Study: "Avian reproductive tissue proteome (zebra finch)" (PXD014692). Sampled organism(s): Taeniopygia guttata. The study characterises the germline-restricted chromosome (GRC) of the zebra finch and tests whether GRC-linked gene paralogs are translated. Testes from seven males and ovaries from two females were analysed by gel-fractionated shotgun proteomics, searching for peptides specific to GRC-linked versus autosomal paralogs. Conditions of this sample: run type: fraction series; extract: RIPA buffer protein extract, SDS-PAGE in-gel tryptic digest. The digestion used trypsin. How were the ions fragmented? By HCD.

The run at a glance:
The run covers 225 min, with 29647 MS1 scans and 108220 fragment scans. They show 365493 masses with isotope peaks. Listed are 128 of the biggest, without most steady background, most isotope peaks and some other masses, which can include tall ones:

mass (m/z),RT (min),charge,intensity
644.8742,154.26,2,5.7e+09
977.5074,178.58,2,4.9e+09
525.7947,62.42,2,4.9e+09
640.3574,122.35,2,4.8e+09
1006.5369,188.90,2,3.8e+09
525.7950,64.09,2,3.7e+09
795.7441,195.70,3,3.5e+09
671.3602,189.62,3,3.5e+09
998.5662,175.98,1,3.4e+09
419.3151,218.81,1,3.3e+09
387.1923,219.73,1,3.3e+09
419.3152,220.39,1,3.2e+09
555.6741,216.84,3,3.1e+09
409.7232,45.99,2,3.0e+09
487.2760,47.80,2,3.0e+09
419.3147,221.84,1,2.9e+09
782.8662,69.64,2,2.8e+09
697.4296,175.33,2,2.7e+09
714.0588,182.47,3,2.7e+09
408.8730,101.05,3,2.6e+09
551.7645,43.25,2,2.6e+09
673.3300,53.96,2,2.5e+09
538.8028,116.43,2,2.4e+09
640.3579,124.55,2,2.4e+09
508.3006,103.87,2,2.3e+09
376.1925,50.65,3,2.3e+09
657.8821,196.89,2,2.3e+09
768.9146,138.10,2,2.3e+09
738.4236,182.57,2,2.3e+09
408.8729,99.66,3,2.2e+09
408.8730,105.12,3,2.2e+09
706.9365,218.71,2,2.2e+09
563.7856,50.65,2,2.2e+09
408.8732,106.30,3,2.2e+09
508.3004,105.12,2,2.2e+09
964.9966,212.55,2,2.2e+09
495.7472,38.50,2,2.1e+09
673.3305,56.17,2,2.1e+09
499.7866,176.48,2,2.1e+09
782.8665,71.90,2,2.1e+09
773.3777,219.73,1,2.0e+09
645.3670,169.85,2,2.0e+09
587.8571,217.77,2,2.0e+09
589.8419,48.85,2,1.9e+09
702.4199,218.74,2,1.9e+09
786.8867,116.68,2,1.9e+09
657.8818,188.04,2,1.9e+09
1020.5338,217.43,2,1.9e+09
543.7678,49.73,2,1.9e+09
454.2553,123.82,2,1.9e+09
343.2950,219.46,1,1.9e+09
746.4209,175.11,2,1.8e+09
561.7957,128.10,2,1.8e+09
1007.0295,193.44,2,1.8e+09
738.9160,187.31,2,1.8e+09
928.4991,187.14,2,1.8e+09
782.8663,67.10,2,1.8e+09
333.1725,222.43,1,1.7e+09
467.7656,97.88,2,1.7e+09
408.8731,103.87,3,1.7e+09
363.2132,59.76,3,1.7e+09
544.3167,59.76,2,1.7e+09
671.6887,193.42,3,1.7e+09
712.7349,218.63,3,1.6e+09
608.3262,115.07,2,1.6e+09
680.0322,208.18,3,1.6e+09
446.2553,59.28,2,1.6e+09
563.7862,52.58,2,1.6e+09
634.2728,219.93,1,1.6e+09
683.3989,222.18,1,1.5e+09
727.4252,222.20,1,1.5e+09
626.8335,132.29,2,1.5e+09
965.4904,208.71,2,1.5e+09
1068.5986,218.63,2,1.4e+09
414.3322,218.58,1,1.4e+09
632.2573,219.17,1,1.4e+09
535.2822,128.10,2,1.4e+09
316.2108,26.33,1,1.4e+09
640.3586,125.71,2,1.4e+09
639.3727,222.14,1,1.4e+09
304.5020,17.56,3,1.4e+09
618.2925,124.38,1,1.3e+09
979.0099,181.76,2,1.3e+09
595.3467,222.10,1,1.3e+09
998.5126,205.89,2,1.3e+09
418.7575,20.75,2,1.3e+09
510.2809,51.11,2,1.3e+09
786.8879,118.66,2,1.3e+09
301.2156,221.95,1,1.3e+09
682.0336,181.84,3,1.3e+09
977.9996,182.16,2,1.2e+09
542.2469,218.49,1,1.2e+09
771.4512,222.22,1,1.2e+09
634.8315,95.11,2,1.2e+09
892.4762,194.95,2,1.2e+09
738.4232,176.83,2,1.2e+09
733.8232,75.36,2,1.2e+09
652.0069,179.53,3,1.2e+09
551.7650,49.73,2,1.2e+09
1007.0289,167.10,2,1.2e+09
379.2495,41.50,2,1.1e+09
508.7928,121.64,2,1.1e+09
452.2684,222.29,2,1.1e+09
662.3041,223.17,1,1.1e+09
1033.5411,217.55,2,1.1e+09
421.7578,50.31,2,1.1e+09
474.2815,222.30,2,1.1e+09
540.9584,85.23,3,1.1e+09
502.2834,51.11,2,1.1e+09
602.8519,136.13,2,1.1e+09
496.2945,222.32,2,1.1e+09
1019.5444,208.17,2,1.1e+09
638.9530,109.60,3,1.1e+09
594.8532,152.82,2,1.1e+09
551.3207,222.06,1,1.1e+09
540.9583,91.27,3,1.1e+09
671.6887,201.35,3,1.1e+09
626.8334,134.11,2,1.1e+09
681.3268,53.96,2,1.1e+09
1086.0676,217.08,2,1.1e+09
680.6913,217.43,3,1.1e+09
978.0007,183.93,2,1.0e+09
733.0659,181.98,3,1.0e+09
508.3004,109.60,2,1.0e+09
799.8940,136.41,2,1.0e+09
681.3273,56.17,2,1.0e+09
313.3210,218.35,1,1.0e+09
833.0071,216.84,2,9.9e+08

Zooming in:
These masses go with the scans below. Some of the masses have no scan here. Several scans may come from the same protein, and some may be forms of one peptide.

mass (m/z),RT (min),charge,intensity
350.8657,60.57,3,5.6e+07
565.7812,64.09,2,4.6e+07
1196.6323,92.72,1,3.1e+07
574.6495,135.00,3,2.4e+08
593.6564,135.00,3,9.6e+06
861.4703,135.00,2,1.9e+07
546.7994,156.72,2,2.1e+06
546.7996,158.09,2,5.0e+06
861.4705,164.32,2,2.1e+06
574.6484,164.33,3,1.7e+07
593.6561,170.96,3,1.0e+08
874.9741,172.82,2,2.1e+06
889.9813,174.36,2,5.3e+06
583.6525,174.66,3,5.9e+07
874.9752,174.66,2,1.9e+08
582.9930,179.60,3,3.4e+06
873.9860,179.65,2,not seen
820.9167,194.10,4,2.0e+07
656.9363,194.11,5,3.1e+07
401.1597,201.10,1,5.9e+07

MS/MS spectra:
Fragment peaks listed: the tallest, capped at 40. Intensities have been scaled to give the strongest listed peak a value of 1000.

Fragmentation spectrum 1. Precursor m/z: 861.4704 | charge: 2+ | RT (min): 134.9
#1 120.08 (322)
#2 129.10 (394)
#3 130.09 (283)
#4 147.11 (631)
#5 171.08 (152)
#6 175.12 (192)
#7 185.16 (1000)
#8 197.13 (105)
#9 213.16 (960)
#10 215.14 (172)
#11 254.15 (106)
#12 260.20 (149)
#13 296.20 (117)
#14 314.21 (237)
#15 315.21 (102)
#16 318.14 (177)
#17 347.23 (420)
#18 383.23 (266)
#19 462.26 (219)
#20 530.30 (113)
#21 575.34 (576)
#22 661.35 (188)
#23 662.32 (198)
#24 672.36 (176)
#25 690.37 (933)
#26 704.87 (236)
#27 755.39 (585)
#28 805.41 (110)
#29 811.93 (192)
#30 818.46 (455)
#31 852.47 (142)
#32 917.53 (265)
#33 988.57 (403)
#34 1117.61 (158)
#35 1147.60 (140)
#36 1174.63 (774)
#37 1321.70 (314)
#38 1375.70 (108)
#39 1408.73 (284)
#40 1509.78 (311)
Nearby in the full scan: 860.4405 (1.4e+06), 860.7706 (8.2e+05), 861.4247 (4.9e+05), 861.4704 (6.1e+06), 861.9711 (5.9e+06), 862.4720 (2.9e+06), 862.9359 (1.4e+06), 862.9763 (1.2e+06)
Top hit: VLTSFGEAVKN(deam)LDSIK
Chance of being right: 0.99
From: Hemoglobin subunit beta (B5G106) (or a close relative)
Ion assignments: 120.08 immonium F | 129.10 y1-H2O | 130.09 y1-NH3 | 147.11 y1 | 185.16 a2 | 197.13 int(LT-H2O) | 213.16 b2 | 215.14 int(LT) | 260.20 y2 | 296.20 b3-H2O | 314.21 b3 | 347.23 y3 | 383.23 b4-H2O | 462.26 y4 | 530.30 b5-H2O | 575.34 y5 | 661.35 y12²⁺ | 672.36 y6-H2O | 690.37 y6 | 704.87 y13²⁺ | 755.39 y14²⁺ | 805.41 b8 | 811.93 y15²⁺ | 818.46 y7 | 852.47 precursor-H2O²⁺ | 917.53 y8 | 988.57 y9 | 1117.61 y10 | 1147.60 b11 | 1174.63 y11 | 1321.70 y12 | 1375.70 b13 | 1408.73 y13 | 1509.78 y14

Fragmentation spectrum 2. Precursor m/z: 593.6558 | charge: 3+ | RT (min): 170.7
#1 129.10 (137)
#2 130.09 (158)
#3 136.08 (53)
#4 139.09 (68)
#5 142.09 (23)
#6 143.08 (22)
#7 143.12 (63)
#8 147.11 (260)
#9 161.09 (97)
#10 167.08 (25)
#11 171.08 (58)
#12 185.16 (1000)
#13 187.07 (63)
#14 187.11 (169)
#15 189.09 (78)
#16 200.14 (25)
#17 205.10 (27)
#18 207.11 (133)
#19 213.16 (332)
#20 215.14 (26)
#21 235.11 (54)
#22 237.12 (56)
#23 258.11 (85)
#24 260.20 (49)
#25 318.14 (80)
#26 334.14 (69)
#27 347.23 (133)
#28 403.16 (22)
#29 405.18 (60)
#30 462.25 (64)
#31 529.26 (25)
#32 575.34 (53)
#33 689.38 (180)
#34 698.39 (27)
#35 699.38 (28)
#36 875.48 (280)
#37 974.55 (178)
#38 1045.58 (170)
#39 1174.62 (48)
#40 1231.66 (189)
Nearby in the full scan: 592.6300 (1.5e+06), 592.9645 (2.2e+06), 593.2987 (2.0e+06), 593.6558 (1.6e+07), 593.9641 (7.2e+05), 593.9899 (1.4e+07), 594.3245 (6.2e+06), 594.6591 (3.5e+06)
Against scan 1, this peptide measures about 57.02 Da heavier. The peaks in common include that scan's b2, y1, y2, y3, y4 and y5. Shifted by that mass: that scan's y7 to 875.48, y8 to 974.55, y9 to 1045.58, y10 to 1174.62, y11 to 1231.66.
Top hit: VLTSFGEAVK(cm)NLDSIK
Chance of being right: 0.75
Also possible: other, 0.25
From: Hemoglobin subunit beta (B5G106) (or a close relative), if the peptide is right
Ion assignments: 129.10 y1-H2O | 130.09 y1-NH3 | 147.11 y1 | 161.09 int(TS-CO) | 171.08 int(TS-H2O) | 185.16 a2 | 187.07 int(GE) | 189.09 int(TS) | 205.10 int(FG) | 207.11 int(SF-CO) | 213.16 b2 | 215.14 int(LT) | 235.11 int(SF) | 258.11 int(GEA) | 260.20 y2 | 334.14 int(FGE) | 347.23 y3 | 405.18 int(FGEA) | 462.25 y4 | 529.26 int(K(cm)NLD) | 575.34 y5 | 689.38 y6 | 875.48 y7 | 974.55 y8 | 1045.58 y9 | 1174.62 y10 | 1231.66 y11

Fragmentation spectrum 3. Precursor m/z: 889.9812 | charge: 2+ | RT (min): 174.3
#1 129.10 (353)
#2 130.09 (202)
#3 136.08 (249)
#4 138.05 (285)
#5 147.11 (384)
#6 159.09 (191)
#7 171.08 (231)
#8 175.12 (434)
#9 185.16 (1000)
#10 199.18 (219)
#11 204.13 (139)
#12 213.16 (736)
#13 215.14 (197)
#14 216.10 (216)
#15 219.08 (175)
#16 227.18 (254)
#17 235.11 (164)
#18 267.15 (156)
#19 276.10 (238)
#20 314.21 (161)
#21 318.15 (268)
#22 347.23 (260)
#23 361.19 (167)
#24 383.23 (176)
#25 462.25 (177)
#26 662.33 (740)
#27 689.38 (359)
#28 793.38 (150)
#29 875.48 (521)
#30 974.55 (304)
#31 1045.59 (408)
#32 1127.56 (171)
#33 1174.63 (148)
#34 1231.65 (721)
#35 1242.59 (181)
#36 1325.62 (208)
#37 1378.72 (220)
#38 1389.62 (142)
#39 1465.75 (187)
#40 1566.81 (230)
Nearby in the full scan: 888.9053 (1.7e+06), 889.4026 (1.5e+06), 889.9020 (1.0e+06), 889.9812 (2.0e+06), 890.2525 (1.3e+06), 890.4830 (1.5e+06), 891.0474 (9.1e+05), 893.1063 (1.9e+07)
Compared with scan 1, this peptide measures about 57.02 Da heavier. Recurring here: that scan's b2, b3, y1, y3 and y4. Shifted by that mass: scan 1's y7 to 875.48, y8 to 974.55, y9 to 1045.59, y10 to 1174.63, y11 to 1231.65.
Top hit: VLTSFGEAVK(cm)NLDSIK
Chance of being right: 0.75
Also possible: other, 0.25
From: Hemoglobin subunit beta (B5G106) (or a close relative), if the peptide is right
Ion assignments: 129.10 y1-H2O | 130.09 y1-NH3 | 147.11 y1 | 185.16 a2 | 213.16 b2 | 215.14 int(LT) | 235.11 int(SF) | 314.21 b3 | 347.23 y3 | 383.23 b4-H2O | 462.25 y4 | 689.38 y6 | 875.48 y7 | 974.55 y8 | 1045.59 y9 | 1174.63 y10 | 1231.65 y11 | 1378.72 y12 | 1465.75 y13 | 1566.81 y14

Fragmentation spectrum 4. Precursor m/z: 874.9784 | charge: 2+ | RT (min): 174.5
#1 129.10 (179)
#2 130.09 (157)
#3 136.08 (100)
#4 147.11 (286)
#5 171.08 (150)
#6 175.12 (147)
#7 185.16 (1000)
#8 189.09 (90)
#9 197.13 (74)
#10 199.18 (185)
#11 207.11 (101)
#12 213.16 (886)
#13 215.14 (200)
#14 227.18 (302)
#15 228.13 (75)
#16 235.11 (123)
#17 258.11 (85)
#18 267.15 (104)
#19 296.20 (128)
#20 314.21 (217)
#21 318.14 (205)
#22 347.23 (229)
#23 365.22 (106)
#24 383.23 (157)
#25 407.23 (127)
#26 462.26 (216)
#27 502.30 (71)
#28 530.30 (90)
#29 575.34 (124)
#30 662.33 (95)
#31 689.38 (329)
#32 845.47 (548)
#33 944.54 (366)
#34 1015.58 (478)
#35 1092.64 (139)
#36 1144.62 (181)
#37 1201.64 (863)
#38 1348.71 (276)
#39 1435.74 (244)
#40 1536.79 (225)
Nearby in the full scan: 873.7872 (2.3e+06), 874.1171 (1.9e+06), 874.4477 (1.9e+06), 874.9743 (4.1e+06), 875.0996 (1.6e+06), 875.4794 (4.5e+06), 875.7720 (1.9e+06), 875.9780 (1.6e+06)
Against scan 1, the neutral mass is about 27.02 Da heavier. Recurring here: that scan's b2, b3, y1, y3, y4 and y5. Moved by the same mass: scan 1's y7 to 845.47, y8 to 944.54, y9 to 1015.58, y10 to 1144.62, y11 to 1201.64.
Top hit: VLTSFGEAVK(fo)NLDSIK
Chance of being right: 0.90
From: Hemoglobin subunit beta (B5G106) (or a close relative)
Ion assignments: 129.10 y1-H2O | 130.09 y1-NH3 | 147.11 y1 | 171.08 int(TS-H2O) | 185.16 a2 | 189.09 int(TS) | 197.13 int(LT-H2O) | 207.11 int(SF-CO) | 213.16 b2 | 215.14 int(LT) | 228.13 int(NL) | 235.11 int(SF) | 258.11 int(GEA) | 296.20 b3-H2O | 314.21 b3 | 347.23 y3 | 383.23 b4-H2O | 462.26 y4 | 530.30 b5-H2O | 575.34 y5 | 689.38 y6 | 845.47 y7 | 944.54 y8 | 1015.58 y9 | 1144.62 y10 | 1201.64 y11 | 1348.71 y12 | 1435.74 y13 | 1536.79 y14

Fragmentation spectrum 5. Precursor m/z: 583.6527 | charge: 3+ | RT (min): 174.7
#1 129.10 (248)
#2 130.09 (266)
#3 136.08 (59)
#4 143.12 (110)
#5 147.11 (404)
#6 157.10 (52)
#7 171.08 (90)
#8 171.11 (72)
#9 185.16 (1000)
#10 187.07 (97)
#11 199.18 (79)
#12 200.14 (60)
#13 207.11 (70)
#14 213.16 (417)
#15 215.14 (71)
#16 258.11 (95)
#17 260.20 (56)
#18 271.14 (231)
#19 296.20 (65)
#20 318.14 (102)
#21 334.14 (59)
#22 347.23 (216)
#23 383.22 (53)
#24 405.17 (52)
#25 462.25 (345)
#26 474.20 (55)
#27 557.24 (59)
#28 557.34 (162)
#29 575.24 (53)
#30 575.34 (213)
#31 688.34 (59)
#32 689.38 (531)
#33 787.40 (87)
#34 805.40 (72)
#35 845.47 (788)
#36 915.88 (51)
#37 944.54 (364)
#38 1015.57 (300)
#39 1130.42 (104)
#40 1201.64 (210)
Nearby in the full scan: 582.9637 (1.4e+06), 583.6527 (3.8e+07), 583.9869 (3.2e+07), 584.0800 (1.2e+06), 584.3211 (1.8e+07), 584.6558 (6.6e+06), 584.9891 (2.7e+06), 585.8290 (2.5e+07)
The same neutral mass as scan 4, in a different charge state and at about the same time. Recurring here: that scan's y3, y4, y5, y6, y7, y8, y9 and y11.
Top hit: VLTSFGEAVK(fo)NLDSIK
Chance of being right: 0.90
From: Hemoglobin subunit beta (B5G106) (or a close relative)
Ion assignments: 129.10 y1-H2O | 130.09 y1-NH3 | 143.12 int(AV-CO) | 147.11 y1 | 171.11 int(AV) | 185.16 a2 | 187.07 int(GE) | 213.16 b2 | 215.14 int(LT) | 258.11 int(GEA) | 260.20 y2 | 271.14 int(K(fo)N) | 296.20 b3-H2O | 334.14 int(FGE) | 347.23 y3 | 405.17 int(FGEA) | 462.25 y4 | 575.34 y5 | 689.38 y6 | 787.40 b8-H2O | 805.40 b8 | 845.47 y7 | 944.54 y8 | 1015.57 y9 | 1201.64 y11

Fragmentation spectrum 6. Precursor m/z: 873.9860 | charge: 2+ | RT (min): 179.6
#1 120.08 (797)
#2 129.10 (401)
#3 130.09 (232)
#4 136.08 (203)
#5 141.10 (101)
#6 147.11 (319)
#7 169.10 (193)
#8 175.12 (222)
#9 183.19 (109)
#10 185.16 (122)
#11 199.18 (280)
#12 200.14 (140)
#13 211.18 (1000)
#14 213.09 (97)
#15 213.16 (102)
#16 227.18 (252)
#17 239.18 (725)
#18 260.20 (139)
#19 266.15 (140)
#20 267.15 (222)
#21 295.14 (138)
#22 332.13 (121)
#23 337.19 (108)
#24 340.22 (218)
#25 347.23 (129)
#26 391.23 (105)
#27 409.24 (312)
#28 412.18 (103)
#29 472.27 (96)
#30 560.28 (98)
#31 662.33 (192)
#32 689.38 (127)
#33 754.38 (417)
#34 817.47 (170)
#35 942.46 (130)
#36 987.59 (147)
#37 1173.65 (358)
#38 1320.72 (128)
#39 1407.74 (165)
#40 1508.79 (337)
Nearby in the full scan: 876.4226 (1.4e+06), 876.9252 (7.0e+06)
Against scan 5, the neutral mass is about 1.98 Da lighter. The peaks in common include that scan's y1, y2, y3 and y6.
Top hit: (+26)-VLTSFGEAVKNLDSIK
Chance of being right: 0.85
Also possible: other, 0.15
From: Hemoglobin subunit beta (B5G106) (or a close relative)
Ion assignments: 120.08 immonium F | 129.10 y1-H2O | 130.09 y1-NH3 | 147.11 y1 | 211.18 a2 | 239.18 b2 | 260.20 y2 | 340.22 b3 | 347.23 y3 | 409.24 b4-H2O | 689.38 y6 | 817.47 y7 | 987.59 y9 | 1173.65 y11 | 1320.72 y12 | 1407.74 y13 | 1508.79 y14

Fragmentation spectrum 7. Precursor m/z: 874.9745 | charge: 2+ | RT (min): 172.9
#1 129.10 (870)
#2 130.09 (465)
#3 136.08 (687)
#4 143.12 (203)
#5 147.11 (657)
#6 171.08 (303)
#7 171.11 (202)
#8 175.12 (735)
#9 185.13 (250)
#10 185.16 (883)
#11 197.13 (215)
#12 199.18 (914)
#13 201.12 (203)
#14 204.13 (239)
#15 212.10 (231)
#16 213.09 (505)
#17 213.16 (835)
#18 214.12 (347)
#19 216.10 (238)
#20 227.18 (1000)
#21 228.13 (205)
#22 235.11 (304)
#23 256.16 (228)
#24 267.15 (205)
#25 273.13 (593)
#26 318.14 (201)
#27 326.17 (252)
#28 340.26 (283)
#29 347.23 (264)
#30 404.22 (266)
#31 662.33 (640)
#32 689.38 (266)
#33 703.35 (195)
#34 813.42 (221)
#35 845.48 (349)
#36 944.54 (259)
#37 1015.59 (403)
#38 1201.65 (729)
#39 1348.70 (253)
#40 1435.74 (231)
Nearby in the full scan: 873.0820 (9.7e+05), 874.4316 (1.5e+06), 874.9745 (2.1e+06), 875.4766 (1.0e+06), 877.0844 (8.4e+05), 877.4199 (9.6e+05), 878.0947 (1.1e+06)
The same neutral mass as scan 5, in a different charge state, but 2 min earlier. The peaks in common include scan 5's b2, y1, y3, y6, y7, y8, y9 and y11.
Top hit: VLTSFGEAVK(fo)NLDSIK
Chance of being right: 0.90
From: Hemoglobin subunit beta (B5G106) (or a close relative)
Ion assignments: 129.10 y1-H2O | 130.09 y1-NH3 | 147.11 y1 | 185.16 a2 | 213.16 b2 | 347.23 y3 | 689.38 y6 | 845.48 y7 | 944.54 y8 | 1015.59 y9 | 1201.65 y11 | 1348.70 y12 | 1435.74 y13

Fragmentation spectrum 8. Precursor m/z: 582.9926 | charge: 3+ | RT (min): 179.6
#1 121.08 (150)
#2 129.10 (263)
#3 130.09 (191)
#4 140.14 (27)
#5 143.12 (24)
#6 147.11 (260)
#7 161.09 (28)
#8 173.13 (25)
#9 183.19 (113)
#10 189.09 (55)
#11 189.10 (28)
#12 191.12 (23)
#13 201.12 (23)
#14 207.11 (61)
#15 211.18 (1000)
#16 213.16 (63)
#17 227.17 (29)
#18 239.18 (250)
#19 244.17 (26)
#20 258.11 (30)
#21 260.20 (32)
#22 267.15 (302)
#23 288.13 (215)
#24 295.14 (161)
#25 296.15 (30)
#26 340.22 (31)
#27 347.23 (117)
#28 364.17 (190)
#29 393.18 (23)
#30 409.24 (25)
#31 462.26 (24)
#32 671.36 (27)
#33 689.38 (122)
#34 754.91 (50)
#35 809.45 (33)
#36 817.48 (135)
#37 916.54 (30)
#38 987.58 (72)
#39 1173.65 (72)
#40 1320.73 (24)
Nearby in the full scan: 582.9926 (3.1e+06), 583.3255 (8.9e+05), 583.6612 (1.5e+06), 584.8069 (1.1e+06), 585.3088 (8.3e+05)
The same neutral mass as scan 6, at another charge and at about the same time. Shared peaks include scan 6's y1, y2, y3, y6, y7, y9, y11 and y12.
Top hit: (+26)-VLTSFGEAVKNLDSIK
Chance of being right: 0.85
Also possible: other, 0.15
From: Hemoglobin subunit beta (B5G106) (or a close relative)
Ion assignments: 129.10 y1-H2O | 130.09 y1-NH3 | 147.11 y1 | 161.09 int(TS-CO) | 173.13 int(SI-CO) | 189.09 int(TS) | 201.12 int(SI) | 211.18 a2 | 239.18 b2 | 258.11 int(GEA) | 260.20 y2 | 340.22 b3 | 347.23 y3 | 393.18 int(TSFG) | 409.24 y7²⁺ | 462.26 y4 | 671.36 y6-H2O | 689.38 y6 | 754.91 y14²⁺ | 817.48 y7 | 916.54 y8 | 987.58 y9 | 1173.65 y11 | 1320.73 y12

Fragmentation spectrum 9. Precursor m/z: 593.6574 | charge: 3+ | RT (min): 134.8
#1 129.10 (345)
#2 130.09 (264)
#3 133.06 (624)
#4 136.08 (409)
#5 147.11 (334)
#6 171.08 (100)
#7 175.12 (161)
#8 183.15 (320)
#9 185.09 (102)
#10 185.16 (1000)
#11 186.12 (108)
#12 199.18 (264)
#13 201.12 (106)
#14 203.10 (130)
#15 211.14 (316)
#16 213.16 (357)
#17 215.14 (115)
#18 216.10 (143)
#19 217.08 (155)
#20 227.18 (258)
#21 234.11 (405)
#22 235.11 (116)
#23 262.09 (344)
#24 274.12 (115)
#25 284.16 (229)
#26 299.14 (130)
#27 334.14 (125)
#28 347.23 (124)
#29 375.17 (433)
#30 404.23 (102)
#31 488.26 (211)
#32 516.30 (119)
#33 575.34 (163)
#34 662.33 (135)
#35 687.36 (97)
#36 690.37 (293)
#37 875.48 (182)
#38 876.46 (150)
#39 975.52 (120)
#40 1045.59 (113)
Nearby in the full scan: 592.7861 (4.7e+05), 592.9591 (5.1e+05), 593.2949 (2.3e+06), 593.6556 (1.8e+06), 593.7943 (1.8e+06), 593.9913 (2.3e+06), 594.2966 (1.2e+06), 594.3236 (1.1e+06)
Top hit: VLTSFGEAVK(cm)NLDSIK
Chance of being right: 0.40
Also possible: other, 0.60
From: Hemoglobin subunit beta (B5G106) (or a close relative), if the peptide is right
Ion assignments: 129.10 y1-H2O | 130.09 y1-NH3 | 147.11 y1 | 185.16 a2 | 213.16 b2 | 334.14 int(FGE) | 347.23 y3 | 575.34 y5 | 875.48 y7 | 1045.59 y9

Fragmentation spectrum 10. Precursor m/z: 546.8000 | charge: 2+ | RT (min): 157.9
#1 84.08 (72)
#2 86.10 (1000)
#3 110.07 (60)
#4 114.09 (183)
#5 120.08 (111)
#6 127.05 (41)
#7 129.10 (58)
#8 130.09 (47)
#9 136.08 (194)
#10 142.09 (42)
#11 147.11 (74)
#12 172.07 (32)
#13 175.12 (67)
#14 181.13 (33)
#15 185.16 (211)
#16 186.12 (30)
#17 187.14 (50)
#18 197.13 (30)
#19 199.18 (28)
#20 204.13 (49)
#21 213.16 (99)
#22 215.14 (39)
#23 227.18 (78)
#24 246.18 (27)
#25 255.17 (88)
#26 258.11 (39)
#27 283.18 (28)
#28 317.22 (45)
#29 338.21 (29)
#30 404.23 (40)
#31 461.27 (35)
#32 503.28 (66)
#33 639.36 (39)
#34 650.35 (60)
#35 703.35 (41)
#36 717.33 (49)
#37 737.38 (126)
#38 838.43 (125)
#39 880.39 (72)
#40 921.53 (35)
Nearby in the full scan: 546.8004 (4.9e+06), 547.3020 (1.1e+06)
Top hit: (ac)-VLTSFGEAVK
Chance of being right: 0.85
Also possible: other, 0.15
From: Hemoglobin subunit beta (B5G106) (or a close relative)
Ion assignments: 84.08 immonium K-NH3 | 86.10 immonium L/I | 114.09 a1 | 120.08 immonium F | 129.10 y1-H2O | 130.09 y1-NH3 | 142.09 b1 | 147.11 y1 | 187.14 int(LT-CO) | 197.13 int(LT-H2O) | 215.14 int(LT) | 227.18 a2 | 246.18 y2 | 255.17 b2 | 258.11 int(GEA) | 317.22 y3 | 338.21 b3-H2O | 503.28 y5 | 650.35 y6 | 737.38 y7 | 838.43 y8

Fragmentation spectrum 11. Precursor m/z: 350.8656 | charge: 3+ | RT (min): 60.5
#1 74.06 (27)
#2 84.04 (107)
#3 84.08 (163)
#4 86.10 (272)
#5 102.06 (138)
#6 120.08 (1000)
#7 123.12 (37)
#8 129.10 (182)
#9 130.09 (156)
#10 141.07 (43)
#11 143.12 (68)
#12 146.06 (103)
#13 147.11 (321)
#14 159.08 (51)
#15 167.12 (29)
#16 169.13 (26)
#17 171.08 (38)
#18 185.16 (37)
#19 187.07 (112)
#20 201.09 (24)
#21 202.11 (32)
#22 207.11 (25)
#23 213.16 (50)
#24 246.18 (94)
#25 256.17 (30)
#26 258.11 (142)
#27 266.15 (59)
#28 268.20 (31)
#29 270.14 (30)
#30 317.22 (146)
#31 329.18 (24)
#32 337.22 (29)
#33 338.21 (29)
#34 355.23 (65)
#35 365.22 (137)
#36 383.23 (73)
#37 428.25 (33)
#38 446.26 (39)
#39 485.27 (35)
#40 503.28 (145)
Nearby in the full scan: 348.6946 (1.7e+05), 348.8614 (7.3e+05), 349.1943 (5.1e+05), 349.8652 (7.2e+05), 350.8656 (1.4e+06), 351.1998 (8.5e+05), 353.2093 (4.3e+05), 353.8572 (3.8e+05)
Relative to scan 10, this peptide measures about 42.01 Da lighter. The peaks in common include scan 10's y1, y2, y3 and y5. Shifted by that mass: scan 10's b2 to 213.16.
Top hit: VLTSFGEAVK
Chance of being right: 0.99
From: Hemoglobin subunit beta (B5G106) (or a close relative)
Ion assignments: 74.06 y1²⁺ | 84.04 immonium E-H2O | 84.08 immonium K-NH3 | 86.10 immonium L/I | 102.06 immonium E | 120.08 immonium F | 129.10 y1-H2O | 130.09 y1-NH3 | 147.11 y1 | 159.08 int(GE-CO) | 185.16 a2 | 187.07 int(GE) | 201.09 int(EA) | 213.16 b2 | 246.18 y2 | 258.11 int(GEA) | 317.22 y3 | 383.23 b4-H2O | 428.25 y4-H2O | 446.26 y4 | 485.27 y5-H2O | 503.28 y5

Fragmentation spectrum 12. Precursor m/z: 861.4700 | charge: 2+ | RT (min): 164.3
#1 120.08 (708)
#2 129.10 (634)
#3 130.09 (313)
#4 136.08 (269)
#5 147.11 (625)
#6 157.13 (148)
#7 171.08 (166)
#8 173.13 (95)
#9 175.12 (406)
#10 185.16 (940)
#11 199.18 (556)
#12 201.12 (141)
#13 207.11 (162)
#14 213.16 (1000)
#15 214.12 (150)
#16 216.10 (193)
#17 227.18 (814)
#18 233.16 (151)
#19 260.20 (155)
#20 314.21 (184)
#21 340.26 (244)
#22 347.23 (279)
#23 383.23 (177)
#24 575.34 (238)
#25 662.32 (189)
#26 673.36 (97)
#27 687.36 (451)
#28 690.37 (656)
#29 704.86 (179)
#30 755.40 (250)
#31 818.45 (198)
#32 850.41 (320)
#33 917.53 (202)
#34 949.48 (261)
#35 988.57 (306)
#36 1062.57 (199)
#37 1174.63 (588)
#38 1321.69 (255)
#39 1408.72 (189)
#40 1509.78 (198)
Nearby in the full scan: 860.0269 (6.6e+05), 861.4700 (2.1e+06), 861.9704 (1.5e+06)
The same precursor as scan 1, but 29 min later. The peaks in common include scan 1's y8, y9, y11, y12, y13, y13²⁺, y14 and y14²⁺.
Top hit: VLTSFGEAVKN(deam)LDSIK
Chance of being right: 0.99
From: Hemoglobin subunit beta (B5G106) (or a close relative)
Ion assignments: 120.08 immonium F | 129.10 y1-H2O | 130.09 y1-NH3 | 147.11 y1 | 173.13 int(SI-CO) | 185.16 a2 | 201.12 int(SI) | 213.16 b2 | 260.20 y2 | 314.21 b3 | 347.23 y3 | 383.23 b4-H2O | 575.34 y5 | 690.37 y6 | 704.86 y13²⁺ | 755.40 y14²⁺ | 818.45 y7 | 917.53 y8 | 988.57 y9 | 1174.63 y11 | 1321.69 y12 | 1408.72 y13 | 1509.78 y14

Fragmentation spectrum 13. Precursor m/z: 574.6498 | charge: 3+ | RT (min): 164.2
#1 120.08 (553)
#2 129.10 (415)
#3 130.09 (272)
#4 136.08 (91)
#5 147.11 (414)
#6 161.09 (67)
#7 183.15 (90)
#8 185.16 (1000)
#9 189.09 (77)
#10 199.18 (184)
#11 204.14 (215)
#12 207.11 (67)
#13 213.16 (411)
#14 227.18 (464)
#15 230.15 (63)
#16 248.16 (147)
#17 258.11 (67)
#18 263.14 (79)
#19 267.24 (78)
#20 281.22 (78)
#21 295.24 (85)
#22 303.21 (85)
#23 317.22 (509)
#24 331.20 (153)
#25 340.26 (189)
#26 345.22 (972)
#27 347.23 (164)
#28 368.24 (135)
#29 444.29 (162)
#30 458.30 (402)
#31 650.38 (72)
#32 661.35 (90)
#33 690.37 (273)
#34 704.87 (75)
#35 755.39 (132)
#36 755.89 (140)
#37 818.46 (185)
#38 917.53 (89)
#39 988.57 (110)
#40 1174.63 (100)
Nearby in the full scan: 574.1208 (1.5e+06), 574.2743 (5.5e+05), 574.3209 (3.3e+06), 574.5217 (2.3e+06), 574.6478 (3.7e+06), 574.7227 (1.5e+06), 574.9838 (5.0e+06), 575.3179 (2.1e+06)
The same neutral mass as scan 1, at another charge, but 29 min later. The peaks in common include scan 1's y6, y7, y8, y9, y11, y12²⁺, y13²⁺ and y14²⁺.
Top hit: VLTSFGEAVKN(deam)LDSIK
Chance of being right: 0.95
From: Hemoglobin subunit beta (B5G106) (or a close relative)
Ion assignments: 120.08 immonium F | 129.10 y1-H2O | 130.09 y1-NH3 | 147.11 y1 | 161.09 int(TS-CO) | 185.16 a2 | 189.09 int(TS) | 213.16 b2 | 258.11 int(GEA) | 347.23 y3 | 661.35 y12²⁺ | 690.37 y6 | 704.87 y13²⁺ | 755.39 y14²⁺ | 755.89 y14²⁺ 13C | 818.46 y7 | 917.53 y8 | 988.57 y9 | 1174.63 y11

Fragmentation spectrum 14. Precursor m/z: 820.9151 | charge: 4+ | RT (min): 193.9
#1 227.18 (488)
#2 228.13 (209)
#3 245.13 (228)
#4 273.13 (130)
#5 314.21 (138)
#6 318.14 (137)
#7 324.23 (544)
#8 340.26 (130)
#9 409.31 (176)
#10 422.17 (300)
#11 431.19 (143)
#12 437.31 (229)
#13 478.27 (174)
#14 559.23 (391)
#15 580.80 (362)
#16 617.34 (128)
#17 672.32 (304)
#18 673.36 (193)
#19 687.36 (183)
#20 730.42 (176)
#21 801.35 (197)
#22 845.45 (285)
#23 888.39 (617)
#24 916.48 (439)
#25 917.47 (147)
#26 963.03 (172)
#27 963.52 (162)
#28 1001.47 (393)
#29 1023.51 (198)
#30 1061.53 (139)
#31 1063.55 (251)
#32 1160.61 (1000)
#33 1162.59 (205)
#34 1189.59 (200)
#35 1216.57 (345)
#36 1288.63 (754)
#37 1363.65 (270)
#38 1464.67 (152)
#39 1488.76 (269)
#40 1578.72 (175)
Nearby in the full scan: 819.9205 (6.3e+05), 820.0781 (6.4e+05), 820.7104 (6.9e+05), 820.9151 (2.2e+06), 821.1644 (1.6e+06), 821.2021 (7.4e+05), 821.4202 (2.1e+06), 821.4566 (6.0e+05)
Top hit: VLTSFGEAVKNLDSIKNTFSQLSELHC(cam)DK
Chance of being right: 0.90
From: Hemoglobin subunit beta (B5G106) (or a close relative)
Ion assignments: 314.21 b3 | 422.17 y3 | 559.23 y4 | 672.32 y5 | 801.35 y6 | 888.39 y7 | 1001.47 y8 | 1023.51 y27³⁺ | 1216.57 y10 | 1363.65 y11 | 1464.67 y12 | 1578.72 y13

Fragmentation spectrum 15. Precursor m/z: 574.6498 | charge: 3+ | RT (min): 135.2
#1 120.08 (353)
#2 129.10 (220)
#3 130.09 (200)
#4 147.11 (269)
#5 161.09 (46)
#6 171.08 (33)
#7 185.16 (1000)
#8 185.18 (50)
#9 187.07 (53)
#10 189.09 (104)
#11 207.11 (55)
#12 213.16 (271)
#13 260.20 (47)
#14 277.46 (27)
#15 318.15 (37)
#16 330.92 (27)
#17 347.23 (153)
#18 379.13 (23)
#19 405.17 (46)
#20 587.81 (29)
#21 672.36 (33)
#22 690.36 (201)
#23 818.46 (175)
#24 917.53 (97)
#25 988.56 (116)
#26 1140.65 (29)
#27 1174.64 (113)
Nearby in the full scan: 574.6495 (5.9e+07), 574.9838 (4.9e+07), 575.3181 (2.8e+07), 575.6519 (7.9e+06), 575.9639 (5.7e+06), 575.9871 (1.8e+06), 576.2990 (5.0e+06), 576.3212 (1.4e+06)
Same precursor as scan 13, but 29 min earlier. Shared peaks include that scan's b2, y1, y3, y6, y7, y8, y9 and y11.
Top hit: VLTSFGEAVKN(deam)LDSIK
Chance of being right: 0.95
From: Hemoglobin subunit beta (B5G106) (or a close relative)
Ion assignments: 120.08 immonium F | 129.10 y1-H2O | 130.09 y1-NH3 | 147.11 y1 | 161.09 int(TS-CO) | 171.08 int(TS-H2O) | 185.16 a2 | 187.07 int(GE) | 189.09 int(TS) | 213.16 b2 | 260.20 y2 | 347.23 y3 | 405.17 int(FGEA) | 587.81 y11²⁺ | 672.36 y6-H2O | 690.36 y6 | 818.46 y7 | 917.53 y8 | 988.56 y9 | 1174.64 y11

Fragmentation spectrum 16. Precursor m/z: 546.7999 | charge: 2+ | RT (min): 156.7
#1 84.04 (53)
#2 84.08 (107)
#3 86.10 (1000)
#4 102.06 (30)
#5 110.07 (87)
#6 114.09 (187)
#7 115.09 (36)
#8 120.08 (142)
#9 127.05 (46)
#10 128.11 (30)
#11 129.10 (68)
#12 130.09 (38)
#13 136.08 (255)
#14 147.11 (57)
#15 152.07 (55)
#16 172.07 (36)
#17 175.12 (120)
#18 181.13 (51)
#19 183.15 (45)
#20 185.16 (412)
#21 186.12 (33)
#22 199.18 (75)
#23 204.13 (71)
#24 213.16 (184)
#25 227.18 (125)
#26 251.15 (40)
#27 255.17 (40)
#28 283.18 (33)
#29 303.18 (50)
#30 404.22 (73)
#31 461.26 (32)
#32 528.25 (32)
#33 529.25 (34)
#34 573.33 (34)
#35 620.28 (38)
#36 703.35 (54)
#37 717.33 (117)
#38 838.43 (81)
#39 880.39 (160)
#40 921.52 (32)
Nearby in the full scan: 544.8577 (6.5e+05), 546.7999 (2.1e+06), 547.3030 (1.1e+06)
Top hit: unidentified

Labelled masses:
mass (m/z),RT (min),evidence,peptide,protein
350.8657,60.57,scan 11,VLTSFGEAVK,Hemoglobin subunit beta (B5G106) (or a close relative)
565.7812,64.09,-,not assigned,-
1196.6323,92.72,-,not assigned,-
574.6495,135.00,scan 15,VLTSFGEAVKN(deam)LDSIK,Hemoglobin subunit beta (B5G106) (or a close relative)
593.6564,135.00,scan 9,VLTSFGEAVK(cm)NLDSIK (only a guess),"Hemoglobin subunit beta (B5G106) (or a close relative), if the peptide is right"
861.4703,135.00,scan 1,VLTSFGEAVKN(deam)LDSIK,Hemoglobin subunit beta (B5G106) (or a close relative)
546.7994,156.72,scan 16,not assigned,-
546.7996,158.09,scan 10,(ac)-VLTSFGEAVK,Hemoglobin subunit beta (B5G106) (or a close relative)
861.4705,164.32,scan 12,VLTSFGEAVKN(deam)LDSIK,Hemoglobin subunit beta (B5G106) (or a close relative)
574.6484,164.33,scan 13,VLTSFGEAVKN(deam)LDSIK,Hemoglobin subunit beta (B5G106) (or a close relative)
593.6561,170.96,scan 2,VLTSFGEAVK(cm)NLDSIK (uncertain),"Hemoglobin subunit beta (B5G106) (or a close relative), if the peptide is right"
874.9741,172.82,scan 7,VLTSFGEAVK(fo)NLDSIK,Hemoglobin subunit beta (B5G106) (or a close relative)
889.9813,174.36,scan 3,VLTSFGEAVK(cm)NLDSIK (uncertain),"Hemoglobin subunit beta (B5G106) (or a close relative), if the peptide is right"
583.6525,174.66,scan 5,VLTSFGEAVK(fo)NLDSIK,Hemoglobin subunit beta (B5G106) (or a close relative)
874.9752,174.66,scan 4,VLTSFGEAVK(fo)NLDSIK,Hemoglobin subunit beta (B5G106) (or a close relative)
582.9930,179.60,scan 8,(+26)-VLTSFGEAVKNLDSIK,Hemoglobin subunit beta (B5G106) (or a close relative)
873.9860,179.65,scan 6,(+26)-VLTSFGEAVKNLDSIK,Hemoglobin subunit beta (B5G106) (or a close relative)
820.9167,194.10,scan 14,VLTSFGEAVKNLDSIKNTFSQLSELHC(cam)DK,Hemoglobin subunit beta (B5G106) (or a close relative)
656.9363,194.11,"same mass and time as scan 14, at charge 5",VLTSFGEAVKNLDSIKNTFSQLSELHC(cam)DK,Hemoglobin subunit beta (B5G106) (or a close relative)
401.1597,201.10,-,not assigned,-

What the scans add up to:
- Scans 1, 4, 5, 6, 7, 8, 10, 11, 12, 13, 14 and 15: 3 peptides of Hemoglobin subunit beta (B5G106). These scans cover residues 68-96 of its 147 residues. Scans 2, 3 and 9 may belong here too.